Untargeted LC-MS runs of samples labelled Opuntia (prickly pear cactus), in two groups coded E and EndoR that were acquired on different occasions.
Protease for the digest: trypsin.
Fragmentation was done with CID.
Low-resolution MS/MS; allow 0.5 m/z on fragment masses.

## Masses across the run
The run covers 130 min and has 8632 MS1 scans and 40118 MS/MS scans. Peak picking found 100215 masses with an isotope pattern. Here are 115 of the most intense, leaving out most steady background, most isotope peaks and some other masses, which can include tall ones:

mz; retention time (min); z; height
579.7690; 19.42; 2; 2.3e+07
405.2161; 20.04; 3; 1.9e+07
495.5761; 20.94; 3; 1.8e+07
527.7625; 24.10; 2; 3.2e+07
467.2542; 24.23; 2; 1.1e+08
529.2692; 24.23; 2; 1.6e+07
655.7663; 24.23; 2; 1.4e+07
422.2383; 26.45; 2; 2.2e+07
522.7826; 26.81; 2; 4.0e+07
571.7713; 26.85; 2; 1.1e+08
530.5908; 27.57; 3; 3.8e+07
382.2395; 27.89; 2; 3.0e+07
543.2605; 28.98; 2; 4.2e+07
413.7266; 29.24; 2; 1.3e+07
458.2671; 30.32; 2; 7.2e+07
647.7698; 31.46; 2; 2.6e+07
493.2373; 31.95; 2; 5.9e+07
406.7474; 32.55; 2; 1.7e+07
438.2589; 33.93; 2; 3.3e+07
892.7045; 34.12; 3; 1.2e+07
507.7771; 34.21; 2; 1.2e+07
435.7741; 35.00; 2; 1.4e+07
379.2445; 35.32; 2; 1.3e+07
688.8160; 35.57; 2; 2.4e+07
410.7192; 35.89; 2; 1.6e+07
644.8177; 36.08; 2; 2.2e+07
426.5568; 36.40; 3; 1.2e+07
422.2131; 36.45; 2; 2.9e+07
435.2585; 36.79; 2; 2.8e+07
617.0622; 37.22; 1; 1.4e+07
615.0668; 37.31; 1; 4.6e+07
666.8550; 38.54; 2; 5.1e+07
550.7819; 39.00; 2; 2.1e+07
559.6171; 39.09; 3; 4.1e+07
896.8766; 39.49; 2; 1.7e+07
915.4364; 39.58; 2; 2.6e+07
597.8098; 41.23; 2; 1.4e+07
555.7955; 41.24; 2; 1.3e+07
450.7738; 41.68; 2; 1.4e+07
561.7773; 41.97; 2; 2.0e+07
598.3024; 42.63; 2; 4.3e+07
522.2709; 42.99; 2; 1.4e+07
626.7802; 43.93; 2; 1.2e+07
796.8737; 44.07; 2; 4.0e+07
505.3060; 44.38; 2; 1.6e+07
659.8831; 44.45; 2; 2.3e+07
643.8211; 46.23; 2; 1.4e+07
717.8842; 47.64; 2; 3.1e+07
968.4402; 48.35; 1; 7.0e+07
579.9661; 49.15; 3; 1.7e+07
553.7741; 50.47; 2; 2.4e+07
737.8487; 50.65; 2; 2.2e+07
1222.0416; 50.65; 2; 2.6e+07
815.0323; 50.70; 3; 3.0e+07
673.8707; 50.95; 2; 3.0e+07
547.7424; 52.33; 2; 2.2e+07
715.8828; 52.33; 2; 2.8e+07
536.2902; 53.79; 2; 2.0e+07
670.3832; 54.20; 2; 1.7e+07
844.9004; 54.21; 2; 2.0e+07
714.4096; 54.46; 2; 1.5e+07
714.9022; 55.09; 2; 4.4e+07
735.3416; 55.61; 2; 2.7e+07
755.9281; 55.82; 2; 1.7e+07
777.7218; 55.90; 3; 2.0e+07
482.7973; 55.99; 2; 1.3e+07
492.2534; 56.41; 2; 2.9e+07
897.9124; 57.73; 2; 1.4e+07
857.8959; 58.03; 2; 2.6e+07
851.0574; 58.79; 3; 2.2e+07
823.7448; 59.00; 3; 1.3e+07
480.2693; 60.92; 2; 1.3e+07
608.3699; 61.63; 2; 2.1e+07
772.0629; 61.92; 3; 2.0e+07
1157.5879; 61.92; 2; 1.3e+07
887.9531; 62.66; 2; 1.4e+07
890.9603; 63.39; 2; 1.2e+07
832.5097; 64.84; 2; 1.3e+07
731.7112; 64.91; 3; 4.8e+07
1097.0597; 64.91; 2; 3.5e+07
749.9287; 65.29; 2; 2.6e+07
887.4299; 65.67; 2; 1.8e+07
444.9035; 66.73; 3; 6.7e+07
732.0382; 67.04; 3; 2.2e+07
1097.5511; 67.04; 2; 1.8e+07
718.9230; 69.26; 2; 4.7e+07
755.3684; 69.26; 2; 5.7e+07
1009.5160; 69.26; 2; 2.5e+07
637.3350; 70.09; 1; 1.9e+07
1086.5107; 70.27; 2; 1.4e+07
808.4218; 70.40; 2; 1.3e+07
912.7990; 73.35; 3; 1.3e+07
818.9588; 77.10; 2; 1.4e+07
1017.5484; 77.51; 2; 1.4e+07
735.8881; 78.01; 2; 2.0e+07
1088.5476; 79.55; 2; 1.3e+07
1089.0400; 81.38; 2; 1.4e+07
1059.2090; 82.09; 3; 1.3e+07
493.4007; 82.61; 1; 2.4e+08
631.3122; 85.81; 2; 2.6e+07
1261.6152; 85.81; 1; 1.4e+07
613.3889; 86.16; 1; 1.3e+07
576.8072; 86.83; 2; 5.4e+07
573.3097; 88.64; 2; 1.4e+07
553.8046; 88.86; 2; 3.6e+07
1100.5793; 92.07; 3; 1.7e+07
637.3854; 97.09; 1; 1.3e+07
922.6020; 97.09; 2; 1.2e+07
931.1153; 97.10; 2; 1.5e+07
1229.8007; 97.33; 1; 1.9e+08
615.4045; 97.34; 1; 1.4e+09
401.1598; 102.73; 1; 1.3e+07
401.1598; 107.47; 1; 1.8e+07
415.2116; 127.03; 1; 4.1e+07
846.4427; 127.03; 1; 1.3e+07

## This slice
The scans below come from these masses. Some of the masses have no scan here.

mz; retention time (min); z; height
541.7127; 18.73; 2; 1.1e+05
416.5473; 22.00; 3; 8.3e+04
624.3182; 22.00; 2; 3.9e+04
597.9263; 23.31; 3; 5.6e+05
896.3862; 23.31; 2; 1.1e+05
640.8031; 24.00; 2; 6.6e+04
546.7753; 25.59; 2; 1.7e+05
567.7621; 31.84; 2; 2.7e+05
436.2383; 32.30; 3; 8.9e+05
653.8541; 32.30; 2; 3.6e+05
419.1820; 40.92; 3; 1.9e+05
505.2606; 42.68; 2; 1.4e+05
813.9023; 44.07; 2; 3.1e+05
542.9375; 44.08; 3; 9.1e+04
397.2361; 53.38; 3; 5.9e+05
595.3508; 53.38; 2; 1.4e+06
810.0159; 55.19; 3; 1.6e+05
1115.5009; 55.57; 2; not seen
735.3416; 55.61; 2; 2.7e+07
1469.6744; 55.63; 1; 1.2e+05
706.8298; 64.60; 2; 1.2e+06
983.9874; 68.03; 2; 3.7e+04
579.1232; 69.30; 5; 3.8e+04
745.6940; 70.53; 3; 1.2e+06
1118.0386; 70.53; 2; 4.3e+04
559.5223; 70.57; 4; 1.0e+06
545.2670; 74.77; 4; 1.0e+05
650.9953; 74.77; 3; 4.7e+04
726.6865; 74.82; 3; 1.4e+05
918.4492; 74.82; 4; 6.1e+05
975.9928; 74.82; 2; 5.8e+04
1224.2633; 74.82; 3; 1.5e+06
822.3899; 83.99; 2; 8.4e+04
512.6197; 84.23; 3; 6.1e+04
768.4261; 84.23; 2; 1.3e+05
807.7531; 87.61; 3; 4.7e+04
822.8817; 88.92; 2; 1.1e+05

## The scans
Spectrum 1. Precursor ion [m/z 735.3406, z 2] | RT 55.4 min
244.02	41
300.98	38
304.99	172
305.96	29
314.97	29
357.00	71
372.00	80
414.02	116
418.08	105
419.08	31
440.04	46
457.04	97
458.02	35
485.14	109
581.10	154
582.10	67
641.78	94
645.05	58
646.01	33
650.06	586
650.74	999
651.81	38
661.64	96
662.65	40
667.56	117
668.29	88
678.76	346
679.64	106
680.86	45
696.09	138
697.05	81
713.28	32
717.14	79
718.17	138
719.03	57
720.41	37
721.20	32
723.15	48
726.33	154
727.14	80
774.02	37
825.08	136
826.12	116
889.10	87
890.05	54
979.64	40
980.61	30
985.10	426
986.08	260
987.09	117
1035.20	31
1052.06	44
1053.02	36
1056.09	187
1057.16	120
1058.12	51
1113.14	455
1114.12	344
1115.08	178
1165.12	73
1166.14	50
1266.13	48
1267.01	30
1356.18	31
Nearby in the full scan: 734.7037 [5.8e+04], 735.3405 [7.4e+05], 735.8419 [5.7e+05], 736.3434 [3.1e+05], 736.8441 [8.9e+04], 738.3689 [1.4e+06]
Peptide call: IGWGAC[Carbamidomethyl]EDYLTGK [99%]
Assignments:
650.74 y11++
1113.14 y10
985.10 y8
678.76 y12++
1114.12 y10 isotope
986.08 y8 isotope
1056.09 y9
304.99 y3
581.10 y5
726.33 parent-H2O++
696.09 y6
825.08 y7
1057.16 y9 isotope
414.02 b4
485.14 b5
418.08 y4
457.04 a5
889.10 b8
697.05 y6 isotope
1165.12 b10
357.00 b3
582.10 y5 isotope
645.05 b6
890.05 b8 isotope
1166.14 b10 isotope
1266.13 b11
1052.06 b9
774.02 b7
1053.02 b9 isotope
419.08 y4 isotope
1356.18 y12
1267.01 b11 isotope

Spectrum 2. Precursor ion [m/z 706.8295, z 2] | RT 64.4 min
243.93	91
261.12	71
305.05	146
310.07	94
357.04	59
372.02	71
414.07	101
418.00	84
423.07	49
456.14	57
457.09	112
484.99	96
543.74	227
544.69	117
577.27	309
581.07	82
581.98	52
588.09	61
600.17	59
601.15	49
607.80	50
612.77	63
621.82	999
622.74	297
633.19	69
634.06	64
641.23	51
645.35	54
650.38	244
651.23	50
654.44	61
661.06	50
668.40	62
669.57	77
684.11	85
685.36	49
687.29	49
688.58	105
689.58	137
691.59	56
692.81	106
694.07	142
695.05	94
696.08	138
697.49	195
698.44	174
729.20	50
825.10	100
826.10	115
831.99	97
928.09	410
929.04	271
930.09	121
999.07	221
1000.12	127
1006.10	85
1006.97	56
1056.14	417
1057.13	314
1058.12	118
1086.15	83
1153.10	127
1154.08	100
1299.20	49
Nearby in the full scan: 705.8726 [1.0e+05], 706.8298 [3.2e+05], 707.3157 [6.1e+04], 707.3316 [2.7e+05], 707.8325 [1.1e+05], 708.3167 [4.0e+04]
Relative to scan 1, this peptide measures about 57.02 Da lighter. The peaks in common include that scan's b3, b4, b5, y3, y4, y5, y6 and y7. Moved by the same mass: scan 1's b6 to 588.09, b8 to 831.99, y8 to 928.09, y9 to 999.07, y10 to 1056.14.
Peptide call: IGWGACEDYLTGK [99%]
Assignments:
621.82 y11++
1056.14 y10
928.09 y8
1057.13 y10 isotope
929.04 y8 isotope
650.38 y12++
999.07 y9
697.49 parent-H2O++
305.05 y3
696.08 y6
1000.12 y9 isotope
457.09 a5
414.07 b4
825.10 y7
831.99 b8
484.99 b5
418.00 y4
581.07 y5
588.09 b6
357.04 b3
1299.20 y12

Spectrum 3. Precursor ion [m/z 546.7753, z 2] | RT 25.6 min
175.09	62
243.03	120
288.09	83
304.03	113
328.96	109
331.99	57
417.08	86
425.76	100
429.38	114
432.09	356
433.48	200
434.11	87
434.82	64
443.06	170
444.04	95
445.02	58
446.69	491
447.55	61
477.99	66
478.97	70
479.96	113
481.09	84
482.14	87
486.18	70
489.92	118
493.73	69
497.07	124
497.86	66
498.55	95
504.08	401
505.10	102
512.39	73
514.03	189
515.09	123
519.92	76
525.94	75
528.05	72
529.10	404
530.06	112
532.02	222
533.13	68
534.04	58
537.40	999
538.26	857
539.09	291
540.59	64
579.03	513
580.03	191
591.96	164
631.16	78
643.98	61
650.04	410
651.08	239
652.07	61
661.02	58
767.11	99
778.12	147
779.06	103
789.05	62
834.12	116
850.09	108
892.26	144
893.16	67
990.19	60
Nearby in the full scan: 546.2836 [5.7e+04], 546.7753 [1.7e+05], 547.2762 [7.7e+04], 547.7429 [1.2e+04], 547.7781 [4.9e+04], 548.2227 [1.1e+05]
Peptide call: LSNQAFQER [99%]
Assignments:
537.40 parent-H2O++
579.03 y4
446.69 y7++
650.04 y5
432.09 y3
580.03 y4 isotope
514.03 b5
443.06 b4
778.12 y6
892.26 y7
497.07 b5-NH3
304.03 y2
486.18 a5
893.16 y7 isotope
175.09 y1
661.02 b6

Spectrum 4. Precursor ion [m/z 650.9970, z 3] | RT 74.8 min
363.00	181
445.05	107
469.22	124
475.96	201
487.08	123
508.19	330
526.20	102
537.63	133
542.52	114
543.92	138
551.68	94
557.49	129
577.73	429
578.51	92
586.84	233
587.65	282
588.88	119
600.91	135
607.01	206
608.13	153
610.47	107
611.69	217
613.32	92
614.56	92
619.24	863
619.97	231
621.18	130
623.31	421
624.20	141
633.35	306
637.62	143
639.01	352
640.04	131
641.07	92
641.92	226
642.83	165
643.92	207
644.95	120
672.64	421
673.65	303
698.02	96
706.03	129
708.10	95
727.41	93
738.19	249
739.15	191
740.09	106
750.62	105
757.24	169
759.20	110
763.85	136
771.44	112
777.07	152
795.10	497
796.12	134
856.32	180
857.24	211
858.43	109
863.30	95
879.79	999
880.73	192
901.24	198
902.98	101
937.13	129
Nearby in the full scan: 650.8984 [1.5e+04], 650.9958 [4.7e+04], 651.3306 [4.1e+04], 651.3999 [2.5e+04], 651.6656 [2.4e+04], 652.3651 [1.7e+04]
Peptide call: IAMENTQILC[Carbamidomethyl]AVMLDTK [99%]
Assignments:
795.10 b14++
672.64 b12++
623.31 b11++
508.19 b9++
587.65 b10++
738.19 b13++
607.01 y5
475.96 y4
901.24 b8
363.00 y3
777.07 y7
706.03 y6
937.13 y8
469.22 y8++
445.05 b4
902.98 b16++

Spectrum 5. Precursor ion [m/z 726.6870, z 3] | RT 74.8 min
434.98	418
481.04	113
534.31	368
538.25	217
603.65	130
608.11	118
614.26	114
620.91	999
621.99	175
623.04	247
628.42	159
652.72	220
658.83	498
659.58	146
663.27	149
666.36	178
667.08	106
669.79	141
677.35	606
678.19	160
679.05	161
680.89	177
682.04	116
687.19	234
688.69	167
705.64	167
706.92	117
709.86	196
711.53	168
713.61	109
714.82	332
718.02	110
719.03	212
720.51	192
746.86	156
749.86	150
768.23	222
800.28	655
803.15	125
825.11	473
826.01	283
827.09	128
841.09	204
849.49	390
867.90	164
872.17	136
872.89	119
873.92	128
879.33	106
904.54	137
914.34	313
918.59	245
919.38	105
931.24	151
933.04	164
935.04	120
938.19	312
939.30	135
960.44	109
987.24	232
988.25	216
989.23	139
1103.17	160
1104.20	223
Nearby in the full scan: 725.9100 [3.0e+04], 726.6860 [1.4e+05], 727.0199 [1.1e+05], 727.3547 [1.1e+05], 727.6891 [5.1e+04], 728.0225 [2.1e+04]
Peptide call: GFFEVTHDVAHLTCADFLR [99%]
Assignments:
620.91 y5 or b11++
800.28 y14++ or b7-H2O
677.35 b12++
658.83 y17+++
825.11 y7
434.98 y3
849.49 y15++
914.34 y16++
938.19 y8
826.01 y7 isotope
623.04 y11++
987.24 y17++
538.25 y9++
680.89 y12++ or b6
933.04 b8
1103.17 b10
872.17 b16++
939.30 y8 isotope
481.04 b4

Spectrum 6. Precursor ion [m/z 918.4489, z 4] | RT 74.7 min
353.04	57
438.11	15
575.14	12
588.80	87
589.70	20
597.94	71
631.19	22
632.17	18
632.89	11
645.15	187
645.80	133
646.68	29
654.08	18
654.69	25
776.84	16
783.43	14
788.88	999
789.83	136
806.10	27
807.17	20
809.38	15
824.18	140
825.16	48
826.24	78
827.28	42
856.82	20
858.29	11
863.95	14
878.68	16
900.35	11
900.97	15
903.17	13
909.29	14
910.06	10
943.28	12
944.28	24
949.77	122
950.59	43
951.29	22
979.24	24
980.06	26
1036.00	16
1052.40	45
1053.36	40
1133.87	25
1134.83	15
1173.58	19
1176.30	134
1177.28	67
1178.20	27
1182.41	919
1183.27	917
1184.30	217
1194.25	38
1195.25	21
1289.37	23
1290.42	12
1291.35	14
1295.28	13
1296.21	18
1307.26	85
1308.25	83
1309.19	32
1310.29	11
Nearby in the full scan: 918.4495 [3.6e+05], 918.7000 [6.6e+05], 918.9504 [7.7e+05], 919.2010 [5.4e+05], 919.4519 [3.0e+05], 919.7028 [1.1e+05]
Peptide call: APIGVGDTIPDGTLPYFDENDQMQNVSIHSLAAGK [90%]
Assignments:
788.88 y21+++
1182.41 y21++
824.18 b9
1176.30 b13-H2O
949.77 y26+++
1307.26 b14
1308.25 b14 isotope
826.24 y22+++
1177.28 b13-H2O isotope
825.16 b9 isotope
1052.40 y19++
1194.25 b13
806.10 b9-H2O
980.06 b19++
1133.87 y20++
1195.25 b13 isotope
856.82 y16++

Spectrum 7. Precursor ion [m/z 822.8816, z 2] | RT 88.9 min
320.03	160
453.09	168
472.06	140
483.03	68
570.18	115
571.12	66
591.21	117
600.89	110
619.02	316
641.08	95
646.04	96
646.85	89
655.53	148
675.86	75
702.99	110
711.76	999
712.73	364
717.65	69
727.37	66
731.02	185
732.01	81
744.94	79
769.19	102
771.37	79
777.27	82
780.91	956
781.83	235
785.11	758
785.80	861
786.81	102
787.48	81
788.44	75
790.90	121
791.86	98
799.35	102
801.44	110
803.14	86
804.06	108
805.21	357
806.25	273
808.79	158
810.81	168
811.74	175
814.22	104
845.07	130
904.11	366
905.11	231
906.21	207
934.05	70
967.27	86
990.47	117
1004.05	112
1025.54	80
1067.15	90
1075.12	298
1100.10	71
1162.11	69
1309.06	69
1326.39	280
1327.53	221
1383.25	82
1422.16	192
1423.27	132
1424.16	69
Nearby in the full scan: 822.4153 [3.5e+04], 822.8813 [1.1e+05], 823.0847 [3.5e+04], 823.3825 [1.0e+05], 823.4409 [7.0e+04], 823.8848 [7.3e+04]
Peptide call: LFN[Deamidated]GNEEQAASFLFG [65%]; alternatively LFNGN[Deamidated]EEQAASFLFG [20%]; alternatively something else [15%]
The fragments leave the site open.
Assignments (best match):
805.21 b7
1075.12 b10
570.18 y5
1004.05 b9
641.08 y6
675.86 b6
1162.11 b11
483.03 y4

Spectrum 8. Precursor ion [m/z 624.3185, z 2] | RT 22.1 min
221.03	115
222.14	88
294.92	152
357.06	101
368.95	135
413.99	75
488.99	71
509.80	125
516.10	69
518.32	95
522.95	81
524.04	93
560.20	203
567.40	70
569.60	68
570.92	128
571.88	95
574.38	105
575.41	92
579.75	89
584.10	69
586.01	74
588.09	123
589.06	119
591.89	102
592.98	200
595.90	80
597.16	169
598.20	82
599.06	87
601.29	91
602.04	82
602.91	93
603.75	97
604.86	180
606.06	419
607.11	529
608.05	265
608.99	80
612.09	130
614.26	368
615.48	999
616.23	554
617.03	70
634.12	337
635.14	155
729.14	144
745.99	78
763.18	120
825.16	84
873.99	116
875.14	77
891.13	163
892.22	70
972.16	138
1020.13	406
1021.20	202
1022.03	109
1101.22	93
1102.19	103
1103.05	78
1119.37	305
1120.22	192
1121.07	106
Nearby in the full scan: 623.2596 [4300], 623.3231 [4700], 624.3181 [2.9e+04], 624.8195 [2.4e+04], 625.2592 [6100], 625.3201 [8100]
Peptide call: KVEQEPNFEK [99%]
Assignments:
615.48 parent-H2O++
1020.13 y8
614.26 b5
634.12 y5
1119.37 y9
560.20 y9++
1021.20 y8 isotope
1120.22 y9 isotope
597.16 b5-NH3
891.13 y7
635.14 y5 isotope
972.16 b8
763.18 y6
357.06 b3
1101.22 b9
825.16 b7
598.20 b5-NH3 isotope
595.90 b5-H2O
745.99 y6-NH3
586.01 a5
892.22 y7 isotope

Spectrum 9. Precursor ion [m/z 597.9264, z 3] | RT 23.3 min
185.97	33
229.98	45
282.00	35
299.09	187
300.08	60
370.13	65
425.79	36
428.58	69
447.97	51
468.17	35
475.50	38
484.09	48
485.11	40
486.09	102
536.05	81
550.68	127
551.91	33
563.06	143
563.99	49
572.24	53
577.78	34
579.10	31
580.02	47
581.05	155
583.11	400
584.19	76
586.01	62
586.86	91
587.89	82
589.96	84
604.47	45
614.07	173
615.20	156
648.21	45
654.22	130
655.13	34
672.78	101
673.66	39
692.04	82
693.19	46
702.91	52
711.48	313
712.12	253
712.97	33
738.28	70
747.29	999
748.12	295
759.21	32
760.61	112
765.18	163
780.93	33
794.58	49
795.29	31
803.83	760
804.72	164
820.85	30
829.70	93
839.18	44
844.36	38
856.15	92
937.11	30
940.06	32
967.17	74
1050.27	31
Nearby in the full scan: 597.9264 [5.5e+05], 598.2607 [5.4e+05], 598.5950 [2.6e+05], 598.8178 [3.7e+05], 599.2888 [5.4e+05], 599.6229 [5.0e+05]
Peptide call: NALADGADKDEEDSEGR [99%]
Assignments:
747.29 y14++
803.83 y15++
711.48 y13++
299.09 b3
581.05 y10-H2O++
563.06 y5
654.22 y12++
550.68 b11++
486.09 b10++
672.78 b13++
856.15 b9
589.96 y10++
692.04 y6
428.58 b9++
370.13 b4
447.97 y4
563.99 y5 isotope
693.19 y6 isotope
185.97 b2

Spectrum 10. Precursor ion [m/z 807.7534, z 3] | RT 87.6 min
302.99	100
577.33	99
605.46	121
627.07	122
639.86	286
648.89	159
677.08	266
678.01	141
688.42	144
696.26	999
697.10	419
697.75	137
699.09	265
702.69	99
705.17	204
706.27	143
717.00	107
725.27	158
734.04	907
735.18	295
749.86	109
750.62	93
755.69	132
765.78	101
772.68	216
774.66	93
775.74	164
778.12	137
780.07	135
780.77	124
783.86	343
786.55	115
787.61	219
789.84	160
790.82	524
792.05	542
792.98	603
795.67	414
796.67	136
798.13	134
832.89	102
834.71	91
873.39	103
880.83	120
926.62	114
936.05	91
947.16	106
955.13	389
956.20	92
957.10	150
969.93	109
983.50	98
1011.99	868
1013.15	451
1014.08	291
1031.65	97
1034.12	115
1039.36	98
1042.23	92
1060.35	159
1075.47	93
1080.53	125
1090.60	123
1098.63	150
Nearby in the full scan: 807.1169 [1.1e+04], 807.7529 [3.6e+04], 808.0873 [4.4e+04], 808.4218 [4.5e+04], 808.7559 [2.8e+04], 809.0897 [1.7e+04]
Peptide call: IQVSDAAIQLLGSLGYDPNYGAR [80%]; alternatively IQVTDAAVQLLGSLGYDPNYGAR [10%]
Another sequence also explains some of the peaks.
Assignments (best match):
696.26 b14-H2O++
734.04 b15++
1011.99 y9
792.05 y7
1013.15 y9 isotope
955.13 y8
677.08 y6
705.17 b14++
648.89 b13++
678.01 y6 isotope
798.13 b8
1090.60 y21++
302.99 y3
1039.36 b10
956.20 y8 isotope

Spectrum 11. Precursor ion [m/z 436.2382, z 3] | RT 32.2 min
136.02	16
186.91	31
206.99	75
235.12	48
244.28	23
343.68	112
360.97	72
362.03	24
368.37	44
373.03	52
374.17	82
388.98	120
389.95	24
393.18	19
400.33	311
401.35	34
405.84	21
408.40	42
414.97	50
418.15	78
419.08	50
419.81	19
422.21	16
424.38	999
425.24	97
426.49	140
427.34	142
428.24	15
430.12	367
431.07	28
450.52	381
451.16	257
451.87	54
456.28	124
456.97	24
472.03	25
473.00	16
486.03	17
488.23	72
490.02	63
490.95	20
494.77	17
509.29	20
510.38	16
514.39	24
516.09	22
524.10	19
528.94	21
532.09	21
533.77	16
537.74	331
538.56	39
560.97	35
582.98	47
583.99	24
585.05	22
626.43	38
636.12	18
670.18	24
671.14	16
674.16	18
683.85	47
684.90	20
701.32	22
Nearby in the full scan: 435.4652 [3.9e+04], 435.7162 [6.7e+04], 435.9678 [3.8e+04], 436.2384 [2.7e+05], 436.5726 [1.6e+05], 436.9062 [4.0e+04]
Peptide call: EGGYTLNISKPK [95%]
Assignments:
424.38 b8++
450.52 y8++
430.12 parent-H2O+++
400.33 y7++
388.98 b4-H2O
343.68 y6++
374.17 y10+++
560.97 y10++
389.95 b4-H2O isotope

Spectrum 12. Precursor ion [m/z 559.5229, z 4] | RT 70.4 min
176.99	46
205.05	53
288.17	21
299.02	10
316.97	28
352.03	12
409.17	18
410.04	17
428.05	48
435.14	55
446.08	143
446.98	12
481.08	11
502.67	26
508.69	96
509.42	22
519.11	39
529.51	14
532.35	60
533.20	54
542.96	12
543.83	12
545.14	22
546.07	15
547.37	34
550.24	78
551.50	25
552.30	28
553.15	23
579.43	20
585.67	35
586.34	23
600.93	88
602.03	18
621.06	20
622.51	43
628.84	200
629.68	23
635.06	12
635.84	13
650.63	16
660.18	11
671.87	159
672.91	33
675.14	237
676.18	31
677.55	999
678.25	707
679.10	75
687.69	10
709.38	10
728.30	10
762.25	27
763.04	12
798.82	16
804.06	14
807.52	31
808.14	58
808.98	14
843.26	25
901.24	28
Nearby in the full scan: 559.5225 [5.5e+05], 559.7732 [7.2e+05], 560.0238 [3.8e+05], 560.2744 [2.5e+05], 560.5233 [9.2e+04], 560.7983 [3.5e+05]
Peptide call: GFFEVTHDVAHLTC[Carbamidomethyl]ADFLR [99%]
Assignments:
677.55 b12++
628.84 y16+++
671.87 y17-H2O+++
446.08 b12-H2O+++
600.93 b16+++
550.24 y4
205.05 b2
843.26 b15++
288.17 y2

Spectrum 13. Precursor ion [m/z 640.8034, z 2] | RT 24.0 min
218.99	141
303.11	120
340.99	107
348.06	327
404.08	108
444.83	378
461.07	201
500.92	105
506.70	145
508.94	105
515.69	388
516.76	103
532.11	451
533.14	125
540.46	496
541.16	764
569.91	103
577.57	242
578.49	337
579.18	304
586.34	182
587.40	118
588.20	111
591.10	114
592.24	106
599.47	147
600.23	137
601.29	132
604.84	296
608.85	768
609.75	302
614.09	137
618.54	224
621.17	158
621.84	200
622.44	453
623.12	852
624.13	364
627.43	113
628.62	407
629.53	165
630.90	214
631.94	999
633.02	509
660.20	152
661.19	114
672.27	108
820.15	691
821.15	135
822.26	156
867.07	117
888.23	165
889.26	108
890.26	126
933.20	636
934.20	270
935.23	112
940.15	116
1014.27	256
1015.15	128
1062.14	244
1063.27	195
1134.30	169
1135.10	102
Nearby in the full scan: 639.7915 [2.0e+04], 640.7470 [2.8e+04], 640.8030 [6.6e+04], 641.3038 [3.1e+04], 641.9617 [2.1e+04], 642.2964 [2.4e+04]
Peptide call: M[Oxidation]AELC[Carbamidomethyl]QQTGVK [99%]
Assignments:
631.94 parent-H2O++
820.15 y7
933.20 y8
532.11 y5
348.06 b3
934.20 y8 isotope
1062.14 y9
461.07 b4
1063.27 y9 isotope
1134.30 b10
621.17 b5
660.20 y6
218.99 b2
821.15 y7 isotope
533.14 y5 isotope
303.11 y3
404.08 y4
1135.10 b10 isotope

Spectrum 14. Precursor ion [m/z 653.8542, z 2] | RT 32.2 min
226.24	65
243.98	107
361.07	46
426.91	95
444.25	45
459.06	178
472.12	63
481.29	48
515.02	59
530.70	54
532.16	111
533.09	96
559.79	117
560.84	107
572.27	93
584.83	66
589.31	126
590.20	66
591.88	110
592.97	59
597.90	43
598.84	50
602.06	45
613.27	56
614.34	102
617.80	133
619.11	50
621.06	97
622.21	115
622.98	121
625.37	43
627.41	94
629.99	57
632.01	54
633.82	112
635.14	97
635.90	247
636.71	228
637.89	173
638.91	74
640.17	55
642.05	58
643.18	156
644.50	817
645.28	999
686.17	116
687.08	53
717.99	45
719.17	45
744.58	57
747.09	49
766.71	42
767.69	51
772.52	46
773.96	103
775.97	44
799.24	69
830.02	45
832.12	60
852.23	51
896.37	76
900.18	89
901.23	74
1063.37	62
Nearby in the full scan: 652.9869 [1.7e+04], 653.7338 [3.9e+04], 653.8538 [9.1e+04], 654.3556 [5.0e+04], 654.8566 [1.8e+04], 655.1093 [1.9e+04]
Peptide call: EGGYTLNISKPK [99%]
Assignments:
644.50 parent-H2O++
459.06 y4
589.31 y11++
686.17 y6
532.16 y9++ or b10++
243.98 y2 or b3
621.06 b6
572.27 y5
799.24 y7
687.08 y6 isotope

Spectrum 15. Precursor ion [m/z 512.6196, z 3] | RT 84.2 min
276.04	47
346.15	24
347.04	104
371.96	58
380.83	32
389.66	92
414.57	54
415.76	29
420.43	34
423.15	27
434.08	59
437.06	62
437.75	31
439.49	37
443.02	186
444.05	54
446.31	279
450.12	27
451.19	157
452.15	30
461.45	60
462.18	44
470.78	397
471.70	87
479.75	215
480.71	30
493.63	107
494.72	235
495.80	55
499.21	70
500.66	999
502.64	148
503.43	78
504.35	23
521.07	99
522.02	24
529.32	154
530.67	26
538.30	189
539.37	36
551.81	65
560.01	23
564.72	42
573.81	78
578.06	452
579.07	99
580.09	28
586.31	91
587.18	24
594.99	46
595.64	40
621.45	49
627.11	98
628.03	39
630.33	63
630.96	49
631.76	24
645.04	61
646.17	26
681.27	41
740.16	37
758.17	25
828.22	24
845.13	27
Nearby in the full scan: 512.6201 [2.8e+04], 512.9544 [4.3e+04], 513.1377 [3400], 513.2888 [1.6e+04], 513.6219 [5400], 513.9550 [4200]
Peptide call: EFLAALLSLGSSATR [99%]
Assignments:
578.06 y6
470.78 b9-H2O++
446.31 y9++
479.75 b9++
538.30 y11++
443.02 b4-H2O
529.32 y11-H2O++
502.64 y10++
493.63 y10-H2O++
347.04 y3
521.07 y5
579.07 y6 isotope
627.11 b6-H2O
389.66 y8++
586.31 b12-H2O++
434.08 y4
444.05 b4-H2O isotope
276.04 y2
628.03 b6-H2O isotope
758.17 b7
522.02 y5 isotope

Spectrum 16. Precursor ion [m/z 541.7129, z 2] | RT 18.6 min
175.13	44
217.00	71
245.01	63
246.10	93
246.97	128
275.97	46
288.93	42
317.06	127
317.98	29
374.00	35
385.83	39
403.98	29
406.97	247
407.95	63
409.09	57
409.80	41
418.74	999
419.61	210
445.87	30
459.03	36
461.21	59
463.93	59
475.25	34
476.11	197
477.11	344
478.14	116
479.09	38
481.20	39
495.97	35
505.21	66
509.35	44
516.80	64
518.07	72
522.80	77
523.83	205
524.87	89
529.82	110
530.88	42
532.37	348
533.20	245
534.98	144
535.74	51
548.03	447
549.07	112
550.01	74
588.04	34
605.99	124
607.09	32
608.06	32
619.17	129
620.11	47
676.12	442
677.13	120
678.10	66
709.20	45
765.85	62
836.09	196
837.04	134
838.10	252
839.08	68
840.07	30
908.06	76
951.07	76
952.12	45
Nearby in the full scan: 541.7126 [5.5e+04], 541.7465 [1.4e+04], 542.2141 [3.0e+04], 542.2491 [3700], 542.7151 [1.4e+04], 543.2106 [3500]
Peptide call: MDC[Carbamidomethyl]GAAC[Carbamidomethyl]AAR [99%]
Assignments:
418.74 y8++
548.03 y5
676.12 y7
532.37 parent-H2O++
477.11 y4
406.97 b3
476.11 y9++
836.09 y8
534.98 b5
619.17 y6
246.97 b2
317.06 y3
605.99 b6
677.13 y7 isotope
478.14 y4 isotope
549.07 y5 isotope
246.10 y2
908.06 b9
407.95 b3 isotope
463.93 b4
620.11 y6 isotope
175.13 y1
459.03 y4-H2O
588.04 b6-H2O
607.09 b6 isotope
445.87 b4-H2O

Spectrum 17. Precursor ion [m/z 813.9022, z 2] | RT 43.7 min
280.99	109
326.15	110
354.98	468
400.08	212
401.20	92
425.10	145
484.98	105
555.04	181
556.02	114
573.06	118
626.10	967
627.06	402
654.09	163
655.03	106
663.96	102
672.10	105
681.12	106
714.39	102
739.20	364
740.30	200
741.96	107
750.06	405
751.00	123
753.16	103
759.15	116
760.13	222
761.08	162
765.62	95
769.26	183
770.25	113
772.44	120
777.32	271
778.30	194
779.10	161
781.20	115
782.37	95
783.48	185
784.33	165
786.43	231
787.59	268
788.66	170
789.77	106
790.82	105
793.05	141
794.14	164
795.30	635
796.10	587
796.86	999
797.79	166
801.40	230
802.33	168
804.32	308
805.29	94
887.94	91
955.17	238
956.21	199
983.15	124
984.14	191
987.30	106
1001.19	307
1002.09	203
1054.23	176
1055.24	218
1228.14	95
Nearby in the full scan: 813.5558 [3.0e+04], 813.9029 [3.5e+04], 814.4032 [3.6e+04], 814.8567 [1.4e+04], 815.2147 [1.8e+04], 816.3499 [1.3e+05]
Peptide call: EETNVVSELPEPQR [90%]
Assignments:
626.10 y5
627.06 y5 isotope
739.20 y6
1001.19 b9
955.17 y8
400.08 y3
1002.09 b9 isotope
740.30 y6 isotope
555.04 b5-H2O
1054.23 y9
654.09 b6-H2O
573.06 b5
759.15 b7
672.10 b6

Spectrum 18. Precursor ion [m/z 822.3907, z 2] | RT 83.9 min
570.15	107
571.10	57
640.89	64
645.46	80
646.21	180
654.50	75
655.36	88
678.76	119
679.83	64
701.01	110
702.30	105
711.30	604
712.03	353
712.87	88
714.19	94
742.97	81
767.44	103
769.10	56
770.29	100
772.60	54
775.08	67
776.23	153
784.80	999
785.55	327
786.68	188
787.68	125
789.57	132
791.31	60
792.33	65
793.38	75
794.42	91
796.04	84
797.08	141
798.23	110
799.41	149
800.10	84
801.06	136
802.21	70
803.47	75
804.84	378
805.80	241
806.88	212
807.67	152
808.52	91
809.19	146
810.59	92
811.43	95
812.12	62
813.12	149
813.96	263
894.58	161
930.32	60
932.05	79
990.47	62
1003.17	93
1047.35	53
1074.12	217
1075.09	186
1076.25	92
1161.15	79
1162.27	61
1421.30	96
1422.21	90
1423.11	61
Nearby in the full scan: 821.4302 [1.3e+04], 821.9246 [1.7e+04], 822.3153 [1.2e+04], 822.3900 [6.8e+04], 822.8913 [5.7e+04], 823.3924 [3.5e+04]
Peptide call: LFNGNEEQAASFLFG [90%]
Assignments:
712.03 y7
1074.12 b10
1075.09 b10 isotope
813.12 parent-H2O++
570.15 y5
1421.30 b13
1003.17 b9
1422.21 b13 isotope
712.87 y7 isotope
1161.15 b11
932.05 b8
640.89 y6
1162.27 b11 isotope

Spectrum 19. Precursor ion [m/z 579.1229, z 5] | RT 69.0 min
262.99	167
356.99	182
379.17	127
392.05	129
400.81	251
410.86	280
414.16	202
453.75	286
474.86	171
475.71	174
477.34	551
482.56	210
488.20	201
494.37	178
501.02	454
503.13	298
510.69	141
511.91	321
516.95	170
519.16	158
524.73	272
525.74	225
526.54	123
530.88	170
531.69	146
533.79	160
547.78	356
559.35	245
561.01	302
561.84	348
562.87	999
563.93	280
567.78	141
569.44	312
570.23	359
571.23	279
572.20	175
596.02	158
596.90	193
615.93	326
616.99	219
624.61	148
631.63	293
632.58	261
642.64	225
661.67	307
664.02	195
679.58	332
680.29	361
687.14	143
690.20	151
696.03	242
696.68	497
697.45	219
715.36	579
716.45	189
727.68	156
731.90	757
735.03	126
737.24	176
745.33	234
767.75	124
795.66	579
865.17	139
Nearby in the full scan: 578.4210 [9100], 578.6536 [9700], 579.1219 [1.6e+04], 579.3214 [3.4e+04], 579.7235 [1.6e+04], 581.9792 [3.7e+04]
Peptide call: PFPSHVIGLAGPGAGAAEVIPHIEADLKK [80%]; alternatively something else [20%]
Assignments:
731.90 y13++
715.36 b16++
696.68 y12++
680.29 b15++
615.93 b13++
503.13 y4
474.86 b9++
865.17 b19++

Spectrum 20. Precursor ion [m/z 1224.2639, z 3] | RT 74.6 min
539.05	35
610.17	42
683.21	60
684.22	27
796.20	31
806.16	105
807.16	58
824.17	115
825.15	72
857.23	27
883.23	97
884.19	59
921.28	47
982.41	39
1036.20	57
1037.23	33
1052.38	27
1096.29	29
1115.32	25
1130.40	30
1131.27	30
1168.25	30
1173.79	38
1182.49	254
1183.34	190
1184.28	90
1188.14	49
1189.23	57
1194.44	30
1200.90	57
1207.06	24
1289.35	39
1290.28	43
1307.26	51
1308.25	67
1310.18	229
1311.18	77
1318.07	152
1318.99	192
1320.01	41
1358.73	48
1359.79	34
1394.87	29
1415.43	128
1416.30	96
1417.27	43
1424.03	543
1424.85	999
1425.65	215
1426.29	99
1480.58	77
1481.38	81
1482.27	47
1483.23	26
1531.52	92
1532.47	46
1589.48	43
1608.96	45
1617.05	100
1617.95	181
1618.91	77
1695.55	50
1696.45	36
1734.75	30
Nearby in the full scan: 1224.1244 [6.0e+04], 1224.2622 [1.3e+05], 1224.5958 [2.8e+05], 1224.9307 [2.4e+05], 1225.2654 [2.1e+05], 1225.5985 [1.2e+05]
The same neutral mass as scan 6, in a different charge state and at about the same time. The peaks in common include that scan's b9, b13, y19++ and y21++.
Peptide call: APIGVGDTIPDGTLPYFDENDQMQNVSIHSLAAGK [99%]
Assignments:
1424.03 y26++
1182.49 y21++
1318.07 y24++
1415.43 y26-NH3++ or y26-H2O++
824.17 b9
806.16 b9-H2O
1617.05 y30++
883.23 y9
1531.52 y28++
1480.58 y27++
825.15 b9 isotope
683.21 y7
884.19 y9 isotope
807.16 b9-H2O isotope
1036.20 b11
610.17 b7
982.41 y10
1037.23 b11 isotope
796.20 y8
1194.44 b13
1096.29 y11
1052.38 y19++
684.22 y7 isotope

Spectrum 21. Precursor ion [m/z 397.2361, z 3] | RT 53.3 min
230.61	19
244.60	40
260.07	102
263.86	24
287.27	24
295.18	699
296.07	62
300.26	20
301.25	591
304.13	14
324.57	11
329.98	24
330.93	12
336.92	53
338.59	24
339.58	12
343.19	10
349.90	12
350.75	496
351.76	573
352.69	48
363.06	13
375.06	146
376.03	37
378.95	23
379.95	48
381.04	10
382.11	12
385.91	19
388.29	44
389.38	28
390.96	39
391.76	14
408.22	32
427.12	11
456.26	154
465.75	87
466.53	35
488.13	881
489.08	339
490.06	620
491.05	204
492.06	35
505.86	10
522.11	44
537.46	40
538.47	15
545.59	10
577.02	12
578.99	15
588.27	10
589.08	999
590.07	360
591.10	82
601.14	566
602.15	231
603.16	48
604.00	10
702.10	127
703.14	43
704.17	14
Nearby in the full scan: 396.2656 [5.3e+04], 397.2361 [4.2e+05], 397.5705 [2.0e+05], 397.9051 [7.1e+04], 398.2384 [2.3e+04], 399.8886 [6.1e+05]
Peptide call: RFALLVDDLK [99%]
Assignments:
589.08 y5
488.13 b4
295.18 y5++
490.06 y4
301.25 b5++
351.76 y6++
601.14 b5
350.75 b6++
590.07 y5 isotope
489.08 b4 isotope
602.15 b5 isotope
491.05 y4 isotope
375.06 y3 or b3
702.10 y6
260.07 y2
465.75 b8++
522.11 b9++
703.14 y6 isotope
244.60 b4++

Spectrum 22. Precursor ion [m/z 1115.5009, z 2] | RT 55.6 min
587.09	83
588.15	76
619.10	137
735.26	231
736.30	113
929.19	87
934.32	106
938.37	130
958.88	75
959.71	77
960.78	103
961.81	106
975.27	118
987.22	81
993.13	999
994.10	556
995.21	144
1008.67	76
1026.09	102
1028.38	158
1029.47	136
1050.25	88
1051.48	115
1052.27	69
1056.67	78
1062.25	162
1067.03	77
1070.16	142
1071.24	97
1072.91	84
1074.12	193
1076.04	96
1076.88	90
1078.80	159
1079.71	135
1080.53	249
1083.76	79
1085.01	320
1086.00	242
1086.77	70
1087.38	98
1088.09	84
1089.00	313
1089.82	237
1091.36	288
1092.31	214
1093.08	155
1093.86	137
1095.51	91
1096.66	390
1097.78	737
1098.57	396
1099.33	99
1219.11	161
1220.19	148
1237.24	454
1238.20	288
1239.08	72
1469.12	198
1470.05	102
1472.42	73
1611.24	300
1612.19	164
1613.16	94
Peptide call: VDQYLPDGSYVPGNNN[Deamidated]SFDK [10%]; alternatively VDQYLPDGSYVPGNN[Deamidated]NSFDK [10%]; alternatively VDQYLPDGSYVPGN[Deamidated]NNSFDK [10%]; alternatively something else [70%]
The fragments leave the site open.
Assignments (best match):
993.13 y9
994.10 y9 isotope
1237.24 b11
1611.24 y15
1238.20 b11 isotope
1612.19 y15 isotope
619.10 b5
975.27 b9
1056.67 y19-H2O++
1008.67 y18++

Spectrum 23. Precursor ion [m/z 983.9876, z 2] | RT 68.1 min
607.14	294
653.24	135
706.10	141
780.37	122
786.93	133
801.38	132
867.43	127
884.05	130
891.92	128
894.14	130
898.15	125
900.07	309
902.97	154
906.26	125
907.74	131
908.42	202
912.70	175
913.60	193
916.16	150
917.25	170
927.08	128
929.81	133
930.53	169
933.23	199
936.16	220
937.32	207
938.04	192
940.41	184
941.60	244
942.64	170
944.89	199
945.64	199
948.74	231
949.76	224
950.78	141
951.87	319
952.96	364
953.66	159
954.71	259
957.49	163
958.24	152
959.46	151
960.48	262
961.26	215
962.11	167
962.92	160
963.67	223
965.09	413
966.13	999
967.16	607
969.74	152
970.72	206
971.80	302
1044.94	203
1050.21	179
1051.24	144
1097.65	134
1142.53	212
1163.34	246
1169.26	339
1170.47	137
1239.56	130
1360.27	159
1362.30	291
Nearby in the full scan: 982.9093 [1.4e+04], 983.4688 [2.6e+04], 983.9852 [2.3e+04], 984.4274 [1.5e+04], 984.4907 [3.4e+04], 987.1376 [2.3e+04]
Compared with scan 4, this peptide measures about 15.99 Da heavier. Shared peaks include that scan's y5 and y6. Moved by the same mass: scan 4's b8 to 917.25.
Peptide call: IAM[Oxidation]ENTQILC[Carbamidomethyl]AVMLDTK [90%]
Assignments:
607.14 y5
1163.34 y10
1050.21 y9
917.25 b8
1051.24 y9 isotope
706.10 y6
891.92 y15++

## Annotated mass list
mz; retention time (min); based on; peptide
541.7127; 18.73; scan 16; MDC[Carbamidomethyl]GAAC[Carbamidomethyl]AAR
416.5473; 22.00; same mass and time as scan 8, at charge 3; KVEQEPNFEK
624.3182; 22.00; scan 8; KVEQEPNFEK
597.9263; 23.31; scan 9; NALADGADKDEEDSEGR
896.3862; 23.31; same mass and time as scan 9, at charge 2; NALADGADKDEEDSEGR
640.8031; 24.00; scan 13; M[Oxidation]AELC[Carbamidomethyl]QQTGVK
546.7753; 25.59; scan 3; LSNQAFQER
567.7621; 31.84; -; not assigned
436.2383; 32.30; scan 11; EGGYTLNISKPK
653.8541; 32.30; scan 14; EGGYTLNISKPK
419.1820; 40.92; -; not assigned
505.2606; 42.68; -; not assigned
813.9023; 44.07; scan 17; EETNVVSELPEPQR
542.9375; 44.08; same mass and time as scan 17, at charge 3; EETNVVSELPEPQR
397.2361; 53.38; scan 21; RFALLVDDLK
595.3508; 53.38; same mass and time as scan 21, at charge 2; RFALLVDDLK
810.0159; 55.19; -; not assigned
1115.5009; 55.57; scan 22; VDQYLPDGSYVPGNNN[Deamidated]SFDK (only a guess)
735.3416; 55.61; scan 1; IGWGAC[Carbamidomethyl]EDYLTGK
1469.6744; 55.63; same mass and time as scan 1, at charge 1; IGWGAC[Carbamidomethyl]EDYLTGK
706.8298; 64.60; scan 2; IGWGACEDYLTGK
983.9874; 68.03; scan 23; IAM[Oxidation]ENTQILC[Carbamidomethyl]AVMLDTK
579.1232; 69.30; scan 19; PFPSHVIGLAGPGAGAAEVIPHIEADLKK (uncertain)
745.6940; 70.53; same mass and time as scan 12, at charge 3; GFFEVTHDVAHLTC[Carbamidomethyl]ADFLR
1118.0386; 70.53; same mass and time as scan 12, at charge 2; GFFEVTHDVAHLTC[Carbamidomethyl]ADFLR
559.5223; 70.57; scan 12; GFFEVTHDVAHLTC[Carbamidomethyl]ADFLR
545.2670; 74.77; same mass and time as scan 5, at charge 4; GFFEVTHDVAHLTCADFLR
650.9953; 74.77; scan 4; IAMENTQILC[Carbamidomethyl]AVMLDTK
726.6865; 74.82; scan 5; GFFEVTHDVAHLTCADFLR
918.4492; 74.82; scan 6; APIGVGDTIPDGTLPYFDENDQMQNVSIHSLAAGK
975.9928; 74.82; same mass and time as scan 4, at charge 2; IAMENTQILC[Carbamidomethyl]AVMLDTK
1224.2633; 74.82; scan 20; APIGVGDTIPDGTLPYFDENDQMQNVSIHSLAAGK
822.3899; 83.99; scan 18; LFNGNEEQAASFLFG
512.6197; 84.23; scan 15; EFLAALLSLGSSATR
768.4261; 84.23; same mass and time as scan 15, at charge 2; EFLAALLSLGSSATR
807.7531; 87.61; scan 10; IQVSDAAIQLLGSLGYDPNYGAR (uncertain)
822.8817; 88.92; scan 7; LFN[Deamidated]GNEEQAASFLFG (site uncertain)